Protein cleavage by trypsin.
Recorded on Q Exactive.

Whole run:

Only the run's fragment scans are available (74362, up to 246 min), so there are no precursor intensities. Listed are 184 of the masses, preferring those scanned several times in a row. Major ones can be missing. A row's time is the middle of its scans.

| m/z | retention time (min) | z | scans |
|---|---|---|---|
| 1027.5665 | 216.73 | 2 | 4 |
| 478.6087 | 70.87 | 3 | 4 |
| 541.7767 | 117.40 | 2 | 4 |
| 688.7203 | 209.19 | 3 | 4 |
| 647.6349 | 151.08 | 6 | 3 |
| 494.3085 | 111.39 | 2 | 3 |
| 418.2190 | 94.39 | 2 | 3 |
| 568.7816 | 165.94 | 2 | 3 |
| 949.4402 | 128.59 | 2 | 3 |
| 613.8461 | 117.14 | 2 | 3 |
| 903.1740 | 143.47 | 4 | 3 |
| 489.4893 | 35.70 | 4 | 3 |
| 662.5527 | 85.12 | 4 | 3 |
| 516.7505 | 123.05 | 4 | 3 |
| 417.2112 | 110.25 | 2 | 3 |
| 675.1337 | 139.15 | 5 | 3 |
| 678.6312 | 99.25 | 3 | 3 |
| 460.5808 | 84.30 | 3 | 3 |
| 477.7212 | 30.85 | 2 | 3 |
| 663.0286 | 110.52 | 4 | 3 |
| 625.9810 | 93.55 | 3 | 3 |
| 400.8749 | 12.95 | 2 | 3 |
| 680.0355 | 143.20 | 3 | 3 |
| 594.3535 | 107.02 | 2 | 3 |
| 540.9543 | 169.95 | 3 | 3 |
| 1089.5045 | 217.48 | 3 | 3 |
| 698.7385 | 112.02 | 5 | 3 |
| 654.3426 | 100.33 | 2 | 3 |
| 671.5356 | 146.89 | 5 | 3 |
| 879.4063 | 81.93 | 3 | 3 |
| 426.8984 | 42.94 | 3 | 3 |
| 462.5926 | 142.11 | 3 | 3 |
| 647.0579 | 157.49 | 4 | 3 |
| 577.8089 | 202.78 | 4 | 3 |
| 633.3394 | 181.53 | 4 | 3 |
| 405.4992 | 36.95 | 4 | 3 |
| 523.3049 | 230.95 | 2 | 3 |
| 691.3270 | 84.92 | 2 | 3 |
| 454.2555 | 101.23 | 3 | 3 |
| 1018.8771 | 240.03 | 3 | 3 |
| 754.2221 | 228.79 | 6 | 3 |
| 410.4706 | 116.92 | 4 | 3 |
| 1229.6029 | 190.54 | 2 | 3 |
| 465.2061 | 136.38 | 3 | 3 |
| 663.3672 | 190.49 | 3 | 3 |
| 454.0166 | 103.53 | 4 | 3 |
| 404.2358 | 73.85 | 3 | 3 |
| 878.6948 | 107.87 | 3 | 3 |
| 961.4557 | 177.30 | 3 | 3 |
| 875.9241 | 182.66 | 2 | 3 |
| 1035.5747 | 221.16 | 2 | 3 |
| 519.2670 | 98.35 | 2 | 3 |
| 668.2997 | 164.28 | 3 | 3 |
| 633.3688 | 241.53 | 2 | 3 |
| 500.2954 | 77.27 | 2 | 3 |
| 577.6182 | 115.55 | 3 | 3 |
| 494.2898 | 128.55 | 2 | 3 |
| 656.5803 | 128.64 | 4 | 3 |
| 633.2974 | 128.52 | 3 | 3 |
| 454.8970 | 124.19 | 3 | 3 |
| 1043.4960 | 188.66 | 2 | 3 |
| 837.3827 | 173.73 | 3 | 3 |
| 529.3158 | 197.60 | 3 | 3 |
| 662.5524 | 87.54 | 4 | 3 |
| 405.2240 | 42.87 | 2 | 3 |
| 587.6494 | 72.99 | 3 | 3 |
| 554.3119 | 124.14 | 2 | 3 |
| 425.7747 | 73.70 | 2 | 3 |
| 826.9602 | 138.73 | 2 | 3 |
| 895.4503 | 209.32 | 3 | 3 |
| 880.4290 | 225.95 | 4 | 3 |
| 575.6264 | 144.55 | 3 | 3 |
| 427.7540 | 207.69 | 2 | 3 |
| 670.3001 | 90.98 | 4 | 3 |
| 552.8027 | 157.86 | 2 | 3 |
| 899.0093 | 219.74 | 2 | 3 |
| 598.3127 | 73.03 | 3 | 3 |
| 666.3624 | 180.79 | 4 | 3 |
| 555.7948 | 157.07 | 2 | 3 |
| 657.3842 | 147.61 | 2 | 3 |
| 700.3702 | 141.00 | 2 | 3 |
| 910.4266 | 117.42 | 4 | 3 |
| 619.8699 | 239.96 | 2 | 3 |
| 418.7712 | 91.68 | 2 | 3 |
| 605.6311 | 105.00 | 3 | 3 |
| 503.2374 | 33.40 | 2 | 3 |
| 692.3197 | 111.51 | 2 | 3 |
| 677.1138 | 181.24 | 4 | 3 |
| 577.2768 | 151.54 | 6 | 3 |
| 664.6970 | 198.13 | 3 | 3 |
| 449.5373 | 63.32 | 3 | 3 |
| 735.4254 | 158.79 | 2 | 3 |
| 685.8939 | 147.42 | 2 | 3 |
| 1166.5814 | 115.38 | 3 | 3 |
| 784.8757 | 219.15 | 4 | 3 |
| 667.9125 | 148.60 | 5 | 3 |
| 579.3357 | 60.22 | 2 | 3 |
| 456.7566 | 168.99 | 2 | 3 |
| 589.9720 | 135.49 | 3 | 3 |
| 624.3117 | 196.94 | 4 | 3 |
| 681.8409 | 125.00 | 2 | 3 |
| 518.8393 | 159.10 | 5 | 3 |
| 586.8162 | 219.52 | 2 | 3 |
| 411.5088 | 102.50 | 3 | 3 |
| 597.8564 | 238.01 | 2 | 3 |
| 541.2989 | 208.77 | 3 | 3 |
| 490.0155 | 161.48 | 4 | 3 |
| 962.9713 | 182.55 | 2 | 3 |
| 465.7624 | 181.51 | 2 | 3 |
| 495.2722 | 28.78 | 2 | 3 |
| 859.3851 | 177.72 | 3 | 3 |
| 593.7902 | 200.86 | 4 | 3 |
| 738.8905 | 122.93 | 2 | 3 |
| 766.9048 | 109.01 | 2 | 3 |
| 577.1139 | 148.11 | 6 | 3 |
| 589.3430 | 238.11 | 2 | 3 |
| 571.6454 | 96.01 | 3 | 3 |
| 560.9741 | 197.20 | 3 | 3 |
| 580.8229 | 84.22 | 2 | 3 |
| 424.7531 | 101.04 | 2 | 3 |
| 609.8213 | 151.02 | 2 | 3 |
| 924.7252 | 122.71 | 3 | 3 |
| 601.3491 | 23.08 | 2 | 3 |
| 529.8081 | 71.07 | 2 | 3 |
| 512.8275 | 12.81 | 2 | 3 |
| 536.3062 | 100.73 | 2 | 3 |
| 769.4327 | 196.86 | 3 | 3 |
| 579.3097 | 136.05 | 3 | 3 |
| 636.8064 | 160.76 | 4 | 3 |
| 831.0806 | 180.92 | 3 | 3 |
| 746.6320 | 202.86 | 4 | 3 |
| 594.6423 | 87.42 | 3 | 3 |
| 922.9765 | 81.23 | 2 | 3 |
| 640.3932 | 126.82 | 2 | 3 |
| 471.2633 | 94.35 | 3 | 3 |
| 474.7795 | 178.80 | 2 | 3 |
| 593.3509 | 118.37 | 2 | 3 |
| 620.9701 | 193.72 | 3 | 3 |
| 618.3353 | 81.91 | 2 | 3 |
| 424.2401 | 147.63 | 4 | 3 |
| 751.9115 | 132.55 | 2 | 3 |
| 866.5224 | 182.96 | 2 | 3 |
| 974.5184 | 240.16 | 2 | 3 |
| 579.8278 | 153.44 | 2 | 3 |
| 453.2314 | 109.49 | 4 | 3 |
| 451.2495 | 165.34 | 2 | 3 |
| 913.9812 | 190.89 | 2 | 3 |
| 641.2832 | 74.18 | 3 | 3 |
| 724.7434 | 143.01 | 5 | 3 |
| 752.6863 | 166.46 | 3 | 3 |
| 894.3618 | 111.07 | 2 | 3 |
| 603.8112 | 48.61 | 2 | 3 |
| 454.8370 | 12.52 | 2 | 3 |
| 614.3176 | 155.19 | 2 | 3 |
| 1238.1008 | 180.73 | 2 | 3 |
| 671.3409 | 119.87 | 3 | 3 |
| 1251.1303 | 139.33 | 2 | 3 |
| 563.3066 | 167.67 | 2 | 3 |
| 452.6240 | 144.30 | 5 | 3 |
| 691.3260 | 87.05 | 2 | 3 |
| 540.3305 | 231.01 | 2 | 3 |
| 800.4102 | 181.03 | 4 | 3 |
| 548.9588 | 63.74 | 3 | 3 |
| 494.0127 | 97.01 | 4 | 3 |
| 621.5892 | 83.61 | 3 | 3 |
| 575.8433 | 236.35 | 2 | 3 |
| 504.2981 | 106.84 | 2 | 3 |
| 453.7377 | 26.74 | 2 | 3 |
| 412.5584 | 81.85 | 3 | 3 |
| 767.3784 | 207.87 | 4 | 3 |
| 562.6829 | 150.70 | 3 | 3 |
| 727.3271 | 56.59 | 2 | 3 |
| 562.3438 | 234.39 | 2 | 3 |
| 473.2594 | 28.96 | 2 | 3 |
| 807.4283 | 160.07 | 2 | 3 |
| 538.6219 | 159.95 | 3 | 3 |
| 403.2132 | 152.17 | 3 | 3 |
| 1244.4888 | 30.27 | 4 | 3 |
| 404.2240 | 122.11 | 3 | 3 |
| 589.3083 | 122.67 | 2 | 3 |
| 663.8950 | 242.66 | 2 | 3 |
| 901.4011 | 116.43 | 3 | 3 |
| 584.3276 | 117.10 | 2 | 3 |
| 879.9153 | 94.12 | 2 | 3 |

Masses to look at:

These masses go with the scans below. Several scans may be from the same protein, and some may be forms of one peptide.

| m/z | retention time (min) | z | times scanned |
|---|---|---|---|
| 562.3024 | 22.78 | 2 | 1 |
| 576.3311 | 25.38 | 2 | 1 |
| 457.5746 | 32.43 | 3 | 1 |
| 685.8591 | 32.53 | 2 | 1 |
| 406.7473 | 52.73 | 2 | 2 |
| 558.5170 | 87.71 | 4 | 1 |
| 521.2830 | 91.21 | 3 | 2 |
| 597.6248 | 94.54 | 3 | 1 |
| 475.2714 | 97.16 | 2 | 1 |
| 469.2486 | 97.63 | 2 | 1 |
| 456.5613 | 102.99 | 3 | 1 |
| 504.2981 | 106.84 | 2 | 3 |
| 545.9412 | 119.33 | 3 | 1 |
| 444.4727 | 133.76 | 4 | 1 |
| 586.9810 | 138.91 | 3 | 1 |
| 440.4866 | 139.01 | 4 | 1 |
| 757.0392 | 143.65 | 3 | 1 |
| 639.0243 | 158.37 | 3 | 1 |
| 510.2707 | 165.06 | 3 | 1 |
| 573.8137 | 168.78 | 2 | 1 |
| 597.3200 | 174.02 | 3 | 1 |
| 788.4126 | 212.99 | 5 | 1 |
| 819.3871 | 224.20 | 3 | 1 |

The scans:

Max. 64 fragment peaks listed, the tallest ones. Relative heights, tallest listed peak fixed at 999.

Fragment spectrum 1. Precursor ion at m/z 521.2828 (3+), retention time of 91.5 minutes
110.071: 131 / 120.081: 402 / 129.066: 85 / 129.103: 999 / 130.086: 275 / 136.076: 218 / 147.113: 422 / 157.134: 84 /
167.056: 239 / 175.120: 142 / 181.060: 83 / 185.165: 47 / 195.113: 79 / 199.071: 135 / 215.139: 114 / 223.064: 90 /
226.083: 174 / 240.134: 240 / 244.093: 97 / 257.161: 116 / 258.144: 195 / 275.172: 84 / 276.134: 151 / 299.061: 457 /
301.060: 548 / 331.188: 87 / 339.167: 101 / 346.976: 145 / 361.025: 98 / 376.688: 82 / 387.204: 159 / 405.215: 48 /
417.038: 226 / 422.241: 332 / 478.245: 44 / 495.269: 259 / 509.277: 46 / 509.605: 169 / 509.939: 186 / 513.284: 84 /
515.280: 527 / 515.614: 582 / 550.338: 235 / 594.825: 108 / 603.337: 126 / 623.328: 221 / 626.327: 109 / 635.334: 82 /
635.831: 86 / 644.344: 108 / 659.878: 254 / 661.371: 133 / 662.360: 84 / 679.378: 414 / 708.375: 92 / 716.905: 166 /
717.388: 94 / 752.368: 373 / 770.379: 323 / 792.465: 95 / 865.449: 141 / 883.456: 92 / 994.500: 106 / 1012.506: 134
ID: ENLRQEIEKFQK
Est. probability: 0.99
Peak labels:
147.113 → y1
275.172 → y2
422.241 → y3
550.338 → y4
679.378 → y5
792.465 → y6
603.337 → y9^2
659.878 → y10^2
716.905 → y11^2
244.093 → b2
513.284 → b4
770.379 → b6
883.456 → b7
1012.506 → b8
644.344 → b10^2
708.375 → b11^2
129.103 → y1-H2O
130.086 → y1-NH3
257.161 → y2-H2O
258.144 → y2-NH3
405.215 → y3-NH3
661.371 → y5-H2O
662.360 → y5-NH3
331.188 → y5-H2O^2
594.825 → y9-NH3^2
226.083 → b2-H2O
339.167 → b3-H2O
495.269 → b4-H2O
623.328 → b5-H2O
752.368 → b6-H2O
376.688 → b6-H2O^2
865.449 → b7-H2O
994.500 → b8-H2O
635.334 → b10-H2O^2
635.831 → b10-NH3^2
515.280 → prec-H2O^3
515.614 → prec-NH3^3
276.134 → int. FQ
120.081 → imm F

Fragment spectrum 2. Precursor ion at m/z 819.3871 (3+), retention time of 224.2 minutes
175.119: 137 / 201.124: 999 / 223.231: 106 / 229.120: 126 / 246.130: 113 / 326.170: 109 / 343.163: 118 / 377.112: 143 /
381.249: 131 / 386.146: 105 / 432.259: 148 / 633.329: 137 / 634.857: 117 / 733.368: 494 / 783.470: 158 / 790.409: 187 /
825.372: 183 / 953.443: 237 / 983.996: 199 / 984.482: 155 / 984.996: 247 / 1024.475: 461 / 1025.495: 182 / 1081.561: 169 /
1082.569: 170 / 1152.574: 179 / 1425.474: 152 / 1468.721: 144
ID: DLNM(+15.99)DC(+57.02)IIAEIKAQYDDVASR
Est. probability: 0.99
Peak labels:
175.119 → y1
432.259 → y4
825.372 → y7
953.443 → y8
1024.475 → y9
1152.574 → y10
633.329 → y11^2
733.368 → y13^2
983.996 → y17^2
229.120 → b2
343.163 → b3
201.124 → a2
377.112 → int. NM(+15.99)D

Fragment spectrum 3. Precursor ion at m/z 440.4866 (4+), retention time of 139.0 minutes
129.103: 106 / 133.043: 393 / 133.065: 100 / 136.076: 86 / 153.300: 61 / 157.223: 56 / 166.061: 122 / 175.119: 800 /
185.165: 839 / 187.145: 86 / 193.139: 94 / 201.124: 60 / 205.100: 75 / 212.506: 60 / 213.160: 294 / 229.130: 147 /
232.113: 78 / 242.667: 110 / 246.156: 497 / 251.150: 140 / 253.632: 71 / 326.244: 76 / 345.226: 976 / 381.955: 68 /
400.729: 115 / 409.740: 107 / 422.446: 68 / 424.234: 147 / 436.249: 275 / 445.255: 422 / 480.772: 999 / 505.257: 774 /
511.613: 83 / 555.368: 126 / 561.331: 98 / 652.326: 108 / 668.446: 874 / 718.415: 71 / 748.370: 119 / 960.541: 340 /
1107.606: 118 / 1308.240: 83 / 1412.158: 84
ID: IHLRNPSAAFFC(+57.02)VAR
Est. probability: 0.99
Peak labels:
175.119 → y1
246.156 → y2
345.226 → y3
505.257 → y4
652.326 → y5
251.150 → b2
409.740 → b7^2
445.255 → b8^2
960.541 → b9
480.772 → b9^2
1107.606 → b10
229.130 → y2-NH3
400.729 → b7-H2O^2
436.249 → b8-H2O^2
133.043 → imm C(cam)

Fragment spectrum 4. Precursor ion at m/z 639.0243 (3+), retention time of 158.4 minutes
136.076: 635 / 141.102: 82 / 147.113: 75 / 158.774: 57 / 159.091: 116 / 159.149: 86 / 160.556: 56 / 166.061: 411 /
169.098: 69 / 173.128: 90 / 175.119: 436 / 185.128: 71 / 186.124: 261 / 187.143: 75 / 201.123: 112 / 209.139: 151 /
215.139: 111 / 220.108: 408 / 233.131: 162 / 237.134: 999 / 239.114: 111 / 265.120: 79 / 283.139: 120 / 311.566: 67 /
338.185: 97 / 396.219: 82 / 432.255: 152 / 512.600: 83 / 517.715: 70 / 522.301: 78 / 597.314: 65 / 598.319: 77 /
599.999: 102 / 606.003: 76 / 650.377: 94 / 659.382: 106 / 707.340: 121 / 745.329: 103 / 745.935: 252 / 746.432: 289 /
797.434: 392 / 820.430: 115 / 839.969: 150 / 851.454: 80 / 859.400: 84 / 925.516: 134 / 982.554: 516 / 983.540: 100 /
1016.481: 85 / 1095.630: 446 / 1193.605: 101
ID: VHTSPNAIIGKFQFTVR
Est. probability: 0.99
Peak labels:
175.119 → y1
522.301 → y4
797.434 → y6
925.516 → y7
982.554 → y8
1095.630 → y9
745.935 → y13^2
839.969 → y15^2
606.003 → y16^3
237.134 → b2
338.185 → b3
707.340 → b7
820.430 → b8
209.139 → a2
173.128 → int. TV-CO
185.128 → int. AI
186.124 → int. GK
201.123 → int. TV
239.114 → int. HT
283.139 → int. PNA
746.432 → y13^2 M+1

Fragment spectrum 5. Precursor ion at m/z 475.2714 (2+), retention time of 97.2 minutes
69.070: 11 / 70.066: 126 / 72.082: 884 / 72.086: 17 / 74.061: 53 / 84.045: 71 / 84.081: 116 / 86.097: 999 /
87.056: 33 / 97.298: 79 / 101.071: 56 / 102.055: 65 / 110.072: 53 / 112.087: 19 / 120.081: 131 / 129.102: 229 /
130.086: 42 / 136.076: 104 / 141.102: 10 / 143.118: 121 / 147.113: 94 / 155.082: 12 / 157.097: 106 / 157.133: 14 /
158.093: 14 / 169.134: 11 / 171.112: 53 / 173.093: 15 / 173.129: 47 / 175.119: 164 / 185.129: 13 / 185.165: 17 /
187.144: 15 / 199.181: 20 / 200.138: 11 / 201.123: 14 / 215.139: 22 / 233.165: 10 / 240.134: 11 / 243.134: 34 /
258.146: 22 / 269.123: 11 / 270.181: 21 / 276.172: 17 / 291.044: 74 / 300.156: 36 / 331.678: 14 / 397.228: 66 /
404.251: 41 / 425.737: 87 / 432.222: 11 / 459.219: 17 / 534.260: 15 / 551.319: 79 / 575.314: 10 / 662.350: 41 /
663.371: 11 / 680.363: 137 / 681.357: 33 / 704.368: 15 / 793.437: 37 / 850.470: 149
ID: VGIEFKEK
Est. probability: 0.99
Peak labels:
147.113 → y1
404.251 → y3
551.319 → y4
680.363 → y5
397.228 → y6^2
850.470 → y7
425.737 → y7^2
157.097 → b2
270.181 → b3
130.086 → y1-NH3
258.146 → y2-H2O
662.350 → y5-H2O
331.678 → y5-H2O^2
129.102 → a2
143.118 → int. GI-CO
171.112 → int. GI
215.139 → int. IE-CO
243.134 → int. IE
276.172 → int. FK
300.156 → int. GIE
534.260 → int. EFKE
72.082 → imm V
84.045 → imm E-H2O
84.081 → imm K-NH3
86.097 → imm L/I
102.055 → imm E
120.081 → imm F

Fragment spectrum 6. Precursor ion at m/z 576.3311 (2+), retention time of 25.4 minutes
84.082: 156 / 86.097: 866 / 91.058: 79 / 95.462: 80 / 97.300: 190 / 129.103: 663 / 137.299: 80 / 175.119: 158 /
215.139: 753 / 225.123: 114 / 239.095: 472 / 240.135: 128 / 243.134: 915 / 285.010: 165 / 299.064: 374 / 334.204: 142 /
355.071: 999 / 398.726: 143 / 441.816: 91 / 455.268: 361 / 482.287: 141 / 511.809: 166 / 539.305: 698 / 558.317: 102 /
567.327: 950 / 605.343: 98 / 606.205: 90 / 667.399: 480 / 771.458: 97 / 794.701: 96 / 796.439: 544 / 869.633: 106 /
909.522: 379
ID: ELIEKGHGIR
Est. probability: 0.99
Peak labels:
175.119 → y1
482.287 → y4
539.305 → y5
667.399 → y6
334.204 → y6^2
796.439 → y7
398.726 → y7^2
909.522 → y8
455.268 → y8^2
511.809 → y9^2
243.134 → b2
225.123 → b2-H2O
215.139 → a2
567.327 → prec-H2O^2
84.082 → imm K-NH3
86.097 → imm L/I

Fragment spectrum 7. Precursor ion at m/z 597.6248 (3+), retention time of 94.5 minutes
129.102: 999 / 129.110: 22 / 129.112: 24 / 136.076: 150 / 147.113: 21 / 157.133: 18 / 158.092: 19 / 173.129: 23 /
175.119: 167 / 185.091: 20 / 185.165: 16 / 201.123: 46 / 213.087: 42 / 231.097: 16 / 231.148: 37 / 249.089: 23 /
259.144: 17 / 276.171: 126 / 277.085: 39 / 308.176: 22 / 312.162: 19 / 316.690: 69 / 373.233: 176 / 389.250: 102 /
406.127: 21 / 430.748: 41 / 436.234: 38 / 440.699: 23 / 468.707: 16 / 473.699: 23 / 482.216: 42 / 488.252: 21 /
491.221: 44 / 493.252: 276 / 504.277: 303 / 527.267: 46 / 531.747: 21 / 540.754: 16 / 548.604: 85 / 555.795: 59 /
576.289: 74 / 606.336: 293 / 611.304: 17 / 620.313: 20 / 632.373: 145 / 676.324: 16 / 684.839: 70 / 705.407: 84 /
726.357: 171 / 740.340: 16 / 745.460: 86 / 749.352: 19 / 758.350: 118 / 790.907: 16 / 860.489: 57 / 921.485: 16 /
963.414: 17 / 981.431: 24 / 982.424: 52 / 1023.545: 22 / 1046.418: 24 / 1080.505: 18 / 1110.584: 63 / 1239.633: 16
ID: FKM(+15.99)EESYDLKDTLR
Est. probability: 0.99
Peak labels:
175.119 → y1
389.250 → y3
504.277 → y4
632.373 → y5
316.690 → y5^2
745.460 → y6
373.233 → y6^2
860.489 → y7
430.748 → y7^2
1023.545 → y8
1110.584 → y9
555.795 → y9^2
1239.633 → y10
620.313 → y10^2
684.839 → y11^2
758.350 → y12^2
548.604 → y13^3
276.171 → b2
1046.418 → b8
158.092 → y1-NH3
308.176 → y5-NH3^2
611.304 → y10-H2O^2
676.324 → y11-NH3^2
726.357 → y12-CH4SO^2
749.352 → y12-H2O^2
259.144 → b2-NH3
488.252 → b4-CH4SO
249.089 → int. M(+15.99)E-CO
277.085 → int. M(+15.99)E
406.127 → int. M(+15.99)EE
129.112 → imm R
136.076 → imm Y

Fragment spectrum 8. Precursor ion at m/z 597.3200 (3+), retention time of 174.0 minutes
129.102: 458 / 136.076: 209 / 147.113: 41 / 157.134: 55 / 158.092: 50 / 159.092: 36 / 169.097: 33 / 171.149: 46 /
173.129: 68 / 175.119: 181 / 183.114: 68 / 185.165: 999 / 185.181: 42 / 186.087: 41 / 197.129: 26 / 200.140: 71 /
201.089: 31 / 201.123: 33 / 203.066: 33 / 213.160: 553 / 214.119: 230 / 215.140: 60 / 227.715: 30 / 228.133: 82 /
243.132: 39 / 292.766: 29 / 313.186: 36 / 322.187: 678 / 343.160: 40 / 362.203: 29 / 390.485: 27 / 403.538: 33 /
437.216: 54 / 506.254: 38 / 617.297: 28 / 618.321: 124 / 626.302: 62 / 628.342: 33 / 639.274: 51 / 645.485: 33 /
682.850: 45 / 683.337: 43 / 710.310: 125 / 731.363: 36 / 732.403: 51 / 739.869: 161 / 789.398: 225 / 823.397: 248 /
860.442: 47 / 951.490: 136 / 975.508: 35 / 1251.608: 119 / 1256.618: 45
ID: LVVNIDNAKLASDDFR
Est. probability: 0.99
Peak labels:
175.119 → y1
322.187 → y2
437.216 → y3
639.274 → y5
710.310 → y6
823.397 → y7
951.490 → y8
1251.608 → y11
626.302 → y11^2
682.850 → y12^2
739.869 → y13^2
789.398 → y14^2
213.160 → b2
158.092 → y1-NH3
617.297 → y11-H2O^2
185.165 → a2
186.087 → int. NA
200.140 → int. AK
203.066 → int. SD
214.119 → int. VN
228.133 → int. NI
313.186 → int. VVN
343.160 → int. NID

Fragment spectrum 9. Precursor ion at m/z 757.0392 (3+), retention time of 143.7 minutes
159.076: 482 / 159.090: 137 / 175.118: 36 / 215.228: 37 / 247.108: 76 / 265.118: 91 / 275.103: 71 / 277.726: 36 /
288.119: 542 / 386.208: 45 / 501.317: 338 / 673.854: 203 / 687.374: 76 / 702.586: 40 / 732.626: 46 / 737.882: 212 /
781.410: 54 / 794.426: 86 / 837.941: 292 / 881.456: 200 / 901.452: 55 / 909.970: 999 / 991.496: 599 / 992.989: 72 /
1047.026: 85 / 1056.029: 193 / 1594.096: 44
ID: SAEYGSSLQSSRSEIADLNVR
Est. probability: 0.99
Peak labels:
175.118 → y1
501.317 → y4
687.374 → y6
673.854 → y12^2
737.882 → y13^2
794.426 → y14^2
837.941 → y15^2
881.456 → y16^2
909.970 → y17^2
991.496 → y18^2
1056.029 → y19^2
159.076 → b2
288.119 → b3
901.452 → y17-NH3^2
1047.026 → y19-H2O^2

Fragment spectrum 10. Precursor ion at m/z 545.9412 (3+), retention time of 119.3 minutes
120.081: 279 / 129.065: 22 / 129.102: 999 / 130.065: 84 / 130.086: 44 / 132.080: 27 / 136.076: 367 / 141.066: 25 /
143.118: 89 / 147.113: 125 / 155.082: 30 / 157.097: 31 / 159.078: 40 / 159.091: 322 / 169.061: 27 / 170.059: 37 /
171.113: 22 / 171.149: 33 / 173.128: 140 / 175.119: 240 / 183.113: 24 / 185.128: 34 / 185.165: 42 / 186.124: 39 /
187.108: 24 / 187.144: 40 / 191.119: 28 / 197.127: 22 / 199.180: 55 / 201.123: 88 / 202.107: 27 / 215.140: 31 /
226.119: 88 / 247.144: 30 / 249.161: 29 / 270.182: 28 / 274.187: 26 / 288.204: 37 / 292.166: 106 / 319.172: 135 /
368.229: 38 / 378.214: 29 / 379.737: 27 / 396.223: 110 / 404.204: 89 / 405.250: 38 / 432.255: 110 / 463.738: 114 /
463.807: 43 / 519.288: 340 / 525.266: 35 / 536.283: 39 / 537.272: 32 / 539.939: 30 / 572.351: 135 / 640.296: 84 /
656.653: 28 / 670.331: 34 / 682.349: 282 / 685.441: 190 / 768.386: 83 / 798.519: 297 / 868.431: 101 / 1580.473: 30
ID: (-17.03)-QGKVEDKWYSLSGR
Est. probability: 0.99
Peak labels:
175.119 → y1
319.172 → y3
432.255 → y4
519.288 → y5
682.349 → y6
868.431 → y7
670.331 → y11^2
169.061 → b2
396.223 → b4
525.266 → b5
640.296 → b6
768.386 → b7
378.214 → b4-H2O
141.066 → a2
368.229 → a4
539.939 → prec-H2O^3
136.076 → imm Y
159.091 → imm W

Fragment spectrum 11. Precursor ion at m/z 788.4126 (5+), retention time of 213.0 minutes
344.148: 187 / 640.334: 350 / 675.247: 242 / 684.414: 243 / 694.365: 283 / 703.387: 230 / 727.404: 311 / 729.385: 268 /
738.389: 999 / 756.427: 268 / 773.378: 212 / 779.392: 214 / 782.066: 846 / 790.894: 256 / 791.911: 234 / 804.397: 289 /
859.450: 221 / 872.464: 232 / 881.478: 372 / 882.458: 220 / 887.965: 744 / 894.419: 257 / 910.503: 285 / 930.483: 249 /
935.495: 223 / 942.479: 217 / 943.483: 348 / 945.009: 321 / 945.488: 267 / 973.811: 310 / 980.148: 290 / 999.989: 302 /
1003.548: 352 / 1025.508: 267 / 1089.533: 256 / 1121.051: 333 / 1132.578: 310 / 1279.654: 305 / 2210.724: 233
ID: VLETKWHLLQQQGLSGSQQGLEPVFEAC(+57.02)LDQLRK at M+2
Est. probability: 0.20
Runners-up: VLETKWHLLQQQGLSGSQQ(+0.98)GLEPVFEAC(+57.02)LDQLRK at M+1 - 0.15; VLETKWHLLQQQGLSGSQ(+0.98)QGLEPVFEAC(+57.02)LDQLRK at M+1 - 0.10; VLETKWHLLQ(+0.98)QQGLSGSQQGLEPVFEAC(+57.02)LDQLRK at M+1 - 0.05; other - 0.50
Peak labels, assuming the first:
1003.548 → y8
1132.578 → y9
1279.654 → y10
640.334 → y10^2
738.389 → y12^2
859.450 → y14^2
887.965 → y15^2
881.478 → b15^2
935.495 → b25^3
729.385 → y12-H2O^2
943.483 → y16-NH3^2
872.464 → b15-H2O^2
945.009 → b17-NH3^2

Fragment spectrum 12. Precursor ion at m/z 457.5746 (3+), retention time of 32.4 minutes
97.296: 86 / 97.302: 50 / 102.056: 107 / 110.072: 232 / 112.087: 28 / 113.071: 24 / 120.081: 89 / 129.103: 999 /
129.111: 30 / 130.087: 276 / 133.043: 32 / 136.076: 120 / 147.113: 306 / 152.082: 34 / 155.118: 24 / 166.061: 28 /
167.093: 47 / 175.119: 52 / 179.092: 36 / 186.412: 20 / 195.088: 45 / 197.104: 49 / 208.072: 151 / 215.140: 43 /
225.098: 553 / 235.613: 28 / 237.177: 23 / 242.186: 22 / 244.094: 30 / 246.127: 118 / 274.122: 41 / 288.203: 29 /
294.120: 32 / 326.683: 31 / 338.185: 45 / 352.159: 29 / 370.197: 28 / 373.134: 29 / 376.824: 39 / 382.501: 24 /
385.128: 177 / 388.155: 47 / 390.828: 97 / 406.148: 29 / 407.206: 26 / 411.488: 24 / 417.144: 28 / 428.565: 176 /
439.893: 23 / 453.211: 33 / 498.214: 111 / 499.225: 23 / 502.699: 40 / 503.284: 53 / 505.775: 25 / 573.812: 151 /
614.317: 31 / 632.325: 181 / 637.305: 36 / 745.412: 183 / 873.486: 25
ID: SHC(+57.02)LKLEENIK
Est. probability: 0.99
Peak labels:
147.113 → y1
503.284 → y4
632.325 → y5
745.412 → y6
573.812 → y9^2
428.565 → y10^3
225.098 → b2
385.128 → b3
498.214 → b4
370.197 → b6^2
129.103 → y1-H2O
130.087 → y1-NH3
242.186 → y2-H2O
614.317 → y5-H2O
197.104 → a2
244.094 → int. EN
246.127 → int. C(+57.02)L-CO
274.122 → int. C(+57.02)L
373.134 → int. EEN
102.056 → imm E
110.072 → imm H
133.043 → imm C(cam)

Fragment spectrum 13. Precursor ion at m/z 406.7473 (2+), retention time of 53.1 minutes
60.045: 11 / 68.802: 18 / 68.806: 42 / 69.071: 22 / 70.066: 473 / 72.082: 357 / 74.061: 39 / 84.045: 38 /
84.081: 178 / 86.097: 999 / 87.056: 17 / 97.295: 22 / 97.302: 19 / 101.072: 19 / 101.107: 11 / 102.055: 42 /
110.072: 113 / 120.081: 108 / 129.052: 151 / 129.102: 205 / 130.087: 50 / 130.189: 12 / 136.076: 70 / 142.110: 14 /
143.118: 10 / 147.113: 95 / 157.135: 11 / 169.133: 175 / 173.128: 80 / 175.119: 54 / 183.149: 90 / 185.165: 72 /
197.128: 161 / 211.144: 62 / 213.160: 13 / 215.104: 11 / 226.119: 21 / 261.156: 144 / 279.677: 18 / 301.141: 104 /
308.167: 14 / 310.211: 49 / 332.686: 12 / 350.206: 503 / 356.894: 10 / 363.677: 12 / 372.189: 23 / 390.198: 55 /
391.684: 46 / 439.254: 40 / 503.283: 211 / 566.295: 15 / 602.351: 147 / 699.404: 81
ID: IPVEVQK
Est. probability: 0.95
Peak labels:
147.113 → y1
503.283 → y4
602.351 → y5
699.404 → y6
350.206 → y6^2
211.144 → b2
310.211 → b3
439.254 → b4
129.102 → y1-H2O
130.087 → y1-NH3
183.149 → a2
169.133 → int. PV-CO
197.128 → int. PV
70.066 → imm P
72.082 → imm V
84.045 → imm E-H2O
84.081 → imm K-NH3
86.097 → imm L/I
101.072 → imm Q
101.107 → imm K
102.055 → imm E

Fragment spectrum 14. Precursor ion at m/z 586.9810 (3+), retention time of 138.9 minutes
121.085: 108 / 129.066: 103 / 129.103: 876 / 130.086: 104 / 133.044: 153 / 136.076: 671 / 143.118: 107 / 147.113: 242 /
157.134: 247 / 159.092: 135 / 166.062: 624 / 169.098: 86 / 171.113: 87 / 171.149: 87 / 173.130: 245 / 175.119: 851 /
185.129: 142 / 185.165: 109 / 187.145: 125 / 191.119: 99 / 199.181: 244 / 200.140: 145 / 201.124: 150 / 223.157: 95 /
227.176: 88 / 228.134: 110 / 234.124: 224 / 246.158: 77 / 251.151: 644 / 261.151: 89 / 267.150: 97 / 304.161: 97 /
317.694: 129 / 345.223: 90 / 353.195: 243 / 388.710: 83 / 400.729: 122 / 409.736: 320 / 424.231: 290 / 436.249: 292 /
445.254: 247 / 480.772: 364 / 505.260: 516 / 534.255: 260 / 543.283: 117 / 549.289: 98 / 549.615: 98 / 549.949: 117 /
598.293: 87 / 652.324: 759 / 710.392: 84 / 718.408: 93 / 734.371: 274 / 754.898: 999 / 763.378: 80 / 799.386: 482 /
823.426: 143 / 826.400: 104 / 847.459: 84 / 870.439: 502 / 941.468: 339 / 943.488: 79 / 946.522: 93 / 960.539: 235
The same neutral mass as scan 3, at another charge and at about the same time. Recurring here: that scan's b8^2, b9, b9^2, y1, y2, y3, y4 and y5.
ID: IHLRNPSAAFFC(+57.02)VAR
Est. probability: 0.99
Peak labels:
175.119 → y1
246.158 → y2
345.223 → y3
505.260 → y4
652.324 → y5
799.386 → y6
870.439 → y7
941.468 → y8
754.898 → y13^2
823.426 → y14^2
549.289 → y14^3
251.151 → b2
317.694 → b5^2
409.736 → b7^2
445.254 → b8^2
960.539 → b9
480.772 → b9^2
400.729 → b7-H2O^2
436.249 → b8-H2O^2
223.157 → a2
143.118 → int. VA-CO
171.113 → int. VA
133.044 → imm C(cam)

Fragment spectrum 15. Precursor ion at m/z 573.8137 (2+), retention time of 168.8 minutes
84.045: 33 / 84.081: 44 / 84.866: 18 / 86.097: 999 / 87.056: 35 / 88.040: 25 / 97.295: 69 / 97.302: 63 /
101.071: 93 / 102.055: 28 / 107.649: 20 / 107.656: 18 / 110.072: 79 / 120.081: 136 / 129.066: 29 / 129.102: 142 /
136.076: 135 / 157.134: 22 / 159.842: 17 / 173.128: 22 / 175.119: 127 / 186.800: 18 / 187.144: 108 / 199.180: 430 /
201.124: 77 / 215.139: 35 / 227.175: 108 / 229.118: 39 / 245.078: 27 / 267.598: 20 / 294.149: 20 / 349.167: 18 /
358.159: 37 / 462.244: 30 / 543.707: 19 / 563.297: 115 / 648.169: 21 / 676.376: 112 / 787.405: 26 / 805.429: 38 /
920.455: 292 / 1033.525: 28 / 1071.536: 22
ID: ILDELTLC(+71.04)R
Est. probability: 0.90
Peak labels:
175.119 → y1
349.167 → y2
462.244 → y3
563.297 → y4
676.376 → y5
805.429 → y6
920.455 → y7
1033.525 → y8
227.175 → b2
787.405 → y6-H2O
199.180 → a2
187.144 → int. LT-CO
201.124 → int. LD-CO
215.139 → int. LT
229.118 → int. LD
245.078 → int. DE
358.159 → int. LDE
84.045 → imm E-H2O
86.097 → imm L/I
88.040 → imm D
102.055 → imm E

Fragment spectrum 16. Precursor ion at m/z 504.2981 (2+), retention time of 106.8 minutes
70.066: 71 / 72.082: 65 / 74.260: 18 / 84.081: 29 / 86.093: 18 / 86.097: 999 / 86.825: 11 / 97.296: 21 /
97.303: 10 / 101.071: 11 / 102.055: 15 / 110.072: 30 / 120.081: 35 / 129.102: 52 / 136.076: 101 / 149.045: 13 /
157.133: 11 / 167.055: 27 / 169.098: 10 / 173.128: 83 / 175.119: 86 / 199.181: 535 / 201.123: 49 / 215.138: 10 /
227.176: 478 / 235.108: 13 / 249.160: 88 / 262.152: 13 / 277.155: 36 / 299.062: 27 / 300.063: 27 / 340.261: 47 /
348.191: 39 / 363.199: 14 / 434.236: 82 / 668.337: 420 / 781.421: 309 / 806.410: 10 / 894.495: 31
ID: ILLTFSTGR
Est. probability: 0.95
Peak labels:
175.119 → y1
668.337 → y6
781.421 → y7
227.176 → b2
340.261 → b3
199.181 → a2
215.138 → int. LT
235.108 → int. FS
86.097 → imm L/I
120.081 → imm F

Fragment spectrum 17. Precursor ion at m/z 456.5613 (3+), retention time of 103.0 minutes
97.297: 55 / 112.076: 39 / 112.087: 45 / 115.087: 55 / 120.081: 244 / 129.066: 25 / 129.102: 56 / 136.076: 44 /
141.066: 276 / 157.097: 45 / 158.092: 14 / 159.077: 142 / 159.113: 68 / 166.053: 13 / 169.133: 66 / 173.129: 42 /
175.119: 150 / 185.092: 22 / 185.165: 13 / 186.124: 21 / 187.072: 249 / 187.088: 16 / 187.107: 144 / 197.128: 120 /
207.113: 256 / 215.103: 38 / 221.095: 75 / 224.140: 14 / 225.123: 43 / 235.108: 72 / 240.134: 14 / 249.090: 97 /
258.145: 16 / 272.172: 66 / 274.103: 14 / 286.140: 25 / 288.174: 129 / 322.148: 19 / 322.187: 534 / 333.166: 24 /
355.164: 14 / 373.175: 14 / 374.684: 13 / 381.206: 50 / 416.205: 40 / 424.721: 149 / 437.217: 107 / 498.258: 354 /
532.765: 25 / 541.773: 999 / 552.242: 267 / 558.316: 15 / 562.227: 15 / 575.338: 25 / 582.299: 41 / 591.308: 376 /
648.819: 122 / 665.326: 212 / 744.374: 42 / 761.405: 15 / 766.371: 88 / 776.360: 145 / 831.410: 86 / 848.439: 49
ID: no reliable match

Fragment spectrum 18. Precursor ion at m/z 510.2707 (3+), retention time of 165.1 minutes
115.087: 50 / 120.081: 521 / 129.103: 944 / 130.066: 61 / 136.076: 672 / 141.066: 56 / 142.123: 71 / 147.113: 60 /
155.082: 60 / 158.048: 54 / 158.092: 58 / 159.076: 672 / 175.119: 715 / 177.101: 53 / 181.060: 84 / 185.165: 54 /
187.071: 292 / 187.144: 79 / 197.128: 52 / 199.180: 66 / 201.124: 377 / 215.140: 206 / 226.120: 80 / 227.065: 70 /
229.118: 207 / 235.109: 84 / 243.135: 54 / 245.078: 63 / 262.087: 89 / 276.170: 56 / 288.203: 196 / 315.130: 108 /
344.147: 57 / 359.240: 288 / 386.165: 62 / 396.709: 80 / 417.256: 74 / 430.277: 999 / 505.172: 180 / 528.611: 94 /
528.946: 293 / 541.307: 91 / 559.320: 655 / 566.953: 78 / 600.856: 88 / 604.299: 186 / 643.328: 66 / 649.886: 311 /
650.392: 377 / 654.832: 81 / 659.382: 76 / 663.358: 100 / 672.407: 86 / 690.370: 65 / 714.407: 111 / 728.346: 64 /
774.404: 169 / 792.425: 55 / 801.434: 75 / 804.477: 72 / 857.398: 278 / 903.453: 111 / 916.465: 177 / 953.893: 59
ID: DAQAKVDELEAALR
Est. probability: 0.99
Peak labels:
175.119 → y1
288.203 → y2
359.240 → y3
430.277 → y4
559.320 → y5
672.407 → y6
916.465 → y8
187.071 → b2
315.130 → b3
386.165 → b4
857.398 → b8
158.092 → y1-NH3
541.307 → y5-H2O
663.358 → y12-NH3^2
159.076 → a2
215.140 → int. EL-CO
227.065 → int. DE-H2O
243.135 → int. EL
245.078 → int. DE
344.147 → int. VDE

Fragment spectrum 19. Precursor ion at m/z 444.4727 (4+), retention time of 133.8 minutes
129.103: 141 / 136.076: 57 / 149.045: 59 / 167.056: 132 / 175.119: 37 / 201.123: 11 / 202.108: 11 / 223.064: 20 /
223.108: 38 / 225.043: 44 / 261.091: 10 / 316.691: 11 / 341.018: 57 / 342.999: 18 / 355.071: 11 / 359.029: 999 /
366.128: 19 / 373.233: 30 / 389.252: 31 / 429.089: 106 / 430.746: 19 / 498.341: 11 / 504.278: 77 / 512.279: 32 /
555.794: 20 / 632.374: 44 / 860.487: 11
Against scan 7, this peptide measures about 15.99 Da lighter. Recurring here: that scan's y3, y4, y5, y5^2, y6^2, y7, y7^2 and y9^2.
ID: FKMEESYDLKDTLR
Est. probability: 0.99
Peak labels:
175.119 → y1
389.252 → y3
504.278 → y4
632.374 → y5
316.691 → y5^2
373.233 → y6^2
860.487 → y7
430.746 → y7^2
512.279 → y8^2
555.794 → y9^2
136.076 → imm Y

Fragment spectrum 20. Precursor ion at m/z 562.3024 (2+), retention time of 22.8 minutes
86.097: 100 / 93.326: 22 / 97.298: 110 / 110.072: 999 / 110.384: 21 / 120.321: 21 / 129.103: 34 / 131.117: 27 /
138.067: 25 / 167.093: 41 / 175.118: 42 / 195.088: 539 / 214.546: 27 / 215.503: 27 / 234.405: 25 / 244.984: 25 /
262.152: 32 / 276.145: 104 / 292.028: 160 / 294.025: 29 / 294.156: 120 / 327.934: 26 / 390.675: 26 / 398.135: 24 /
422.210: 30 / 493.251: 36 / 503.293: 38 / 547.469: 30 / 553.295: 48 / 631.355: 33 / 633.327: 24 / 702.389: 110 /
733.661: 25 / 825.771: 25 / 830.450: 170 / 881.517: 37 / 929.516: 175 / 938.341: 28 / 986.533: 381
ID: HGNIEERLR
Est. probability: 0.90
Peak labels:
175.118 → y1
702.389 → y5
929.516 → y7
986.533 → y8
195.088 → b2
422.210 → b4
167.093 → a2
553.295 → prec-H2O^2
86.097 → imm L/I
110.072 → imm H

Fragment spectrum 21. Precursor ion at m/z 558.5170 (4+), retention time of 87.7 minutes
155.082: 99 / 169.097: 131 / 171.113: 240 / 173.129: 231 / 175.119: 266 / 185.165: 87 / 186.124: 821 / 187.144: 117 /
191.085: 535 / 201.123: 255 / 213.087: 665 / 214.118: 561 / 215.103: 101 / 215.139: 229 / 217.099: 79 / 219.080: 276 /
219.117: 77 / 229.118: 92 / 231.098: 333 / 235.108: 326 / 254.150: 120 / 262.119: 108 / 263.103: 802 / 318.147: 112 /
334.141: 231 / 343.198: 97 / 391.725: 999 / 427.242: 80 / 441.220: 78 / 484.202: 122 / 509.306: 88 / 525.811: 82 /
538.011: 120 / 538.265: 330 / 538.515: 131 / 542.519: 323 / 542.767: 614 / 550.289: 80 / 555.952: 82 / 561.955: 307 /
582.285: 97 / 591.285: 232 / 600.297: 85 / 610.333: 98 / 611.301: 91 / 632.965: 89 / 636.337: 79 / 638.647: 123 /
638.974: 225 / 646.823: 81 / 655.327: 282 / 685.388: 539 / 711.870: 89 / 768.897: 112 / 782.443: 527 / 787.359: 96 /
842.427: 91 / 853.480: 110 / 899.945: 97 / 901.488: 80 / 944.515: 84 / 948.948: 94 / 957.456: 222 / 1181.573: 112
ID: M(+15.99)AVDDFNLKYENEHSFKK
Est. probability: 0.99
Peak labels:
509.306 → y4
1181.573 → y9
591.285 → y9^2
655.327 → y10^2
711.870 → y11^2
768.897 → y12^2
842.427 → y13^2
561.955 → y13^3
899.945 → y14^2
600.297 → y14^3
957.456 → y15^2
638.647 → y15^3
219.080 → b2
318.147 → b3
582.285 → y9-H2O^2
646.823 → y10-NH3^2
948.948 → y15-NH3^2
155.082 → b2-CH4SO
254.150 → b3-CH4SO
484.202 → b5-CH4SO
191.085 → a2
542.519 → prec-CH4SO^4
542.767 → prec-CH4SO^4 M+1

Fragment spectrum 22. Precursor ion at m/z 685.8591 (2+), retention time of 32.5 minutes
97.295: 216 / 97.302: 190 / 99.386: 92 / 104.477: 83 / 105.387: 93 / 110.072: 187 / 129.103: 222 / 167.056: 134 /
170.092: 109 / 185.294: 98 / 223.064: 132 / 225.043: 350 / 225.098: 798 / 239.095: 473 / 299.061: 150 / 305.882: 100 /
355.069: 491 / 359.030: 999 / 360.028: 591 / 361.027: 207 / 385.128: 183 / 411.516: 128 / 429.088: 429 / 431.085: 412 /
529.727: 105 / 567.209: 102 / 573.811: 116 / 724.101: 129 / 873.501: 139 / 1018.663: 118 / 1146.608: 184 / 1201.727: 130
Same neutral mass as scan 12, at another charge and at about the same time. Shared peaks include that scan's b2, b3 and y9^2.
ID: SHC(+57.02)LKLEENIK
Est. probability: 0.90
Peak labels:
873.501 → y7
1146.608 → y9
573.811 → y9^2
225.098 → b2
385.128 → b3
129.103 → y1-H2O
110.072 → imm H

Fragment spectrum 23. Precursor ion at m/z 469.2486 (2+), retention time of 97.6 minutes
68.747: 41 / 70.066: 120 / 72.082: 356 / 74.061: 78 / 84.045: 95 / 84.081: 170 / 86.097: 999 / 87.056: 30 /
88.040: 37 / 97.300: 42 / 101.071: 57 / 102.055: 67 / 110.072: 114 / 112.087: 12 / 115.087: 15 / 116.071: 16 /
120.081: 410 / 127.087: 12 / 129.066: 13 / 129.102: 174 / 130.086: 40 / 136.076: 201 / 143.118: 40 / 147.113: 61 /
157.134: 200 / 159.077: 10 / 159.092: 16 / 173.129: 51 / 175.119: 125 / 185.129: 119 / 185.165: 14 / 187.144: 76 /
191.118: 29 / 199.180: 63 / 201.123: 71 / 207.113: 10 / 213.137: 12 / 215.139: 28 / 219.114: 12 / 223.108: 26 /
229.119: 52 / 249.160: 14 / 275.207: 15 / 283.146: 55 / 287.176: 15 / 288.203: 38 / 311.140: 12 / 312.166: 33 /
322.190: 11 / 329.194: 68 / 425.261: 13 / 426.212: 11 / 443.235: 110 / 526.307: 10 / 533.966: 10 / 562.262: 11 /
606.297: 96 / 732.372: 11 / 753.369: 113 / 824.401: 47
ID: LAFYNPGR
Est. probability: 0.99
Peak labels:
175.119 → y1
329.194 → y3
443.235 → y4
606.297 → y5
753.369 → y6
824.401 → y7
185.129 → b2
312.166 → y3-NH3
426.212 → y4-NH3
157.134 → a2
191.118 → int. AF-CO
219.114 → int. AF
283.146 → int. FY-CO
311.140 → int. FY
70.066 → imm P
86.097 → imm L/I
87.056 → imm N
112.087 → imm R-NH3
120.081 → imm F
136.076 → imm Y

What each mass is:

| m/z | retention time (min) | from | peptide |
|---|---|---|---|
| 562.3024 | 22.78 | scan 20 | HGNIEERLR |
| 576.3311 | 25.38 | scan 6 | ELIEKGHGIR |
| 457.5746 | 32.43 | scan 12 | SHC(+57.02)LKLEENIK |
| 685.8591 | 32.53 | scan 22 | SHC(+57.02)LKLEENIK |
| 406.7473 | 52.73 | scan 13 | IPVEVQK |
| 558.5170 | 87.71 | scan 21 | M(+15.99)AVDDFNLKYENEHSFKK |
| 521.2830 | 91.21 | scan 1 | ENLRQEIEKFQK |
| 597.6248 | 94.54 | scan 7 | FKM(+15.99)EESYDLKDTLR |
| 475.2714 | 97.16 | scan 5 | VGIEFKEK |
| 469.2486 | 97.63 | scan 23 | LAFYNPGR |
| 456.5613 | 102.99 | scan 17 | no label |
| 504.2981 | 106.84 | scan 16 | ILLTFSTGR |
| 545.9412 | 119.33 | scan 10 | (-17.03)-QGKVEDKWYSLSGR |
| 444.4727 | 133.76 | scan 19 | FKMEESYDLKDTLR |
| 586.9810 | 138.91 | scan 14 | IHLRNPSAAFFC(+57.02)VAR |
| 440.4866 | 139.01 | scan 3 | IHLRNPSAAFFC(+57.02)VAR |
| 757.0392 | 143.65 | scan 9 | SAEYGSSLQSSRSEIADLNVR |
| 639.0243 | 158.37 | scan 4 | VHTSPNAIIGKFQFTVR |
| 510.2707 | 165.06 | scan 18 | DAQAKVDELEAALR |
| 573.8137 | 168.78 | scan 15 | ILDELTLC(+71.04)R |
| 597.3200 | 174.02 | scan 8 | LVVNIDNAKLASDDFR |
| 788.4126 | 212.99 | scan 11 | VLETKWHLLQQQGLSGSQQGLEPVFEAC(+57.02)LDQLRK at M+2 (only a guess) |
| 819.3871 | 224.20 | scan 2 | DLNM(+15.99)DC(+57.02)IIAEIKAQYDDVASR |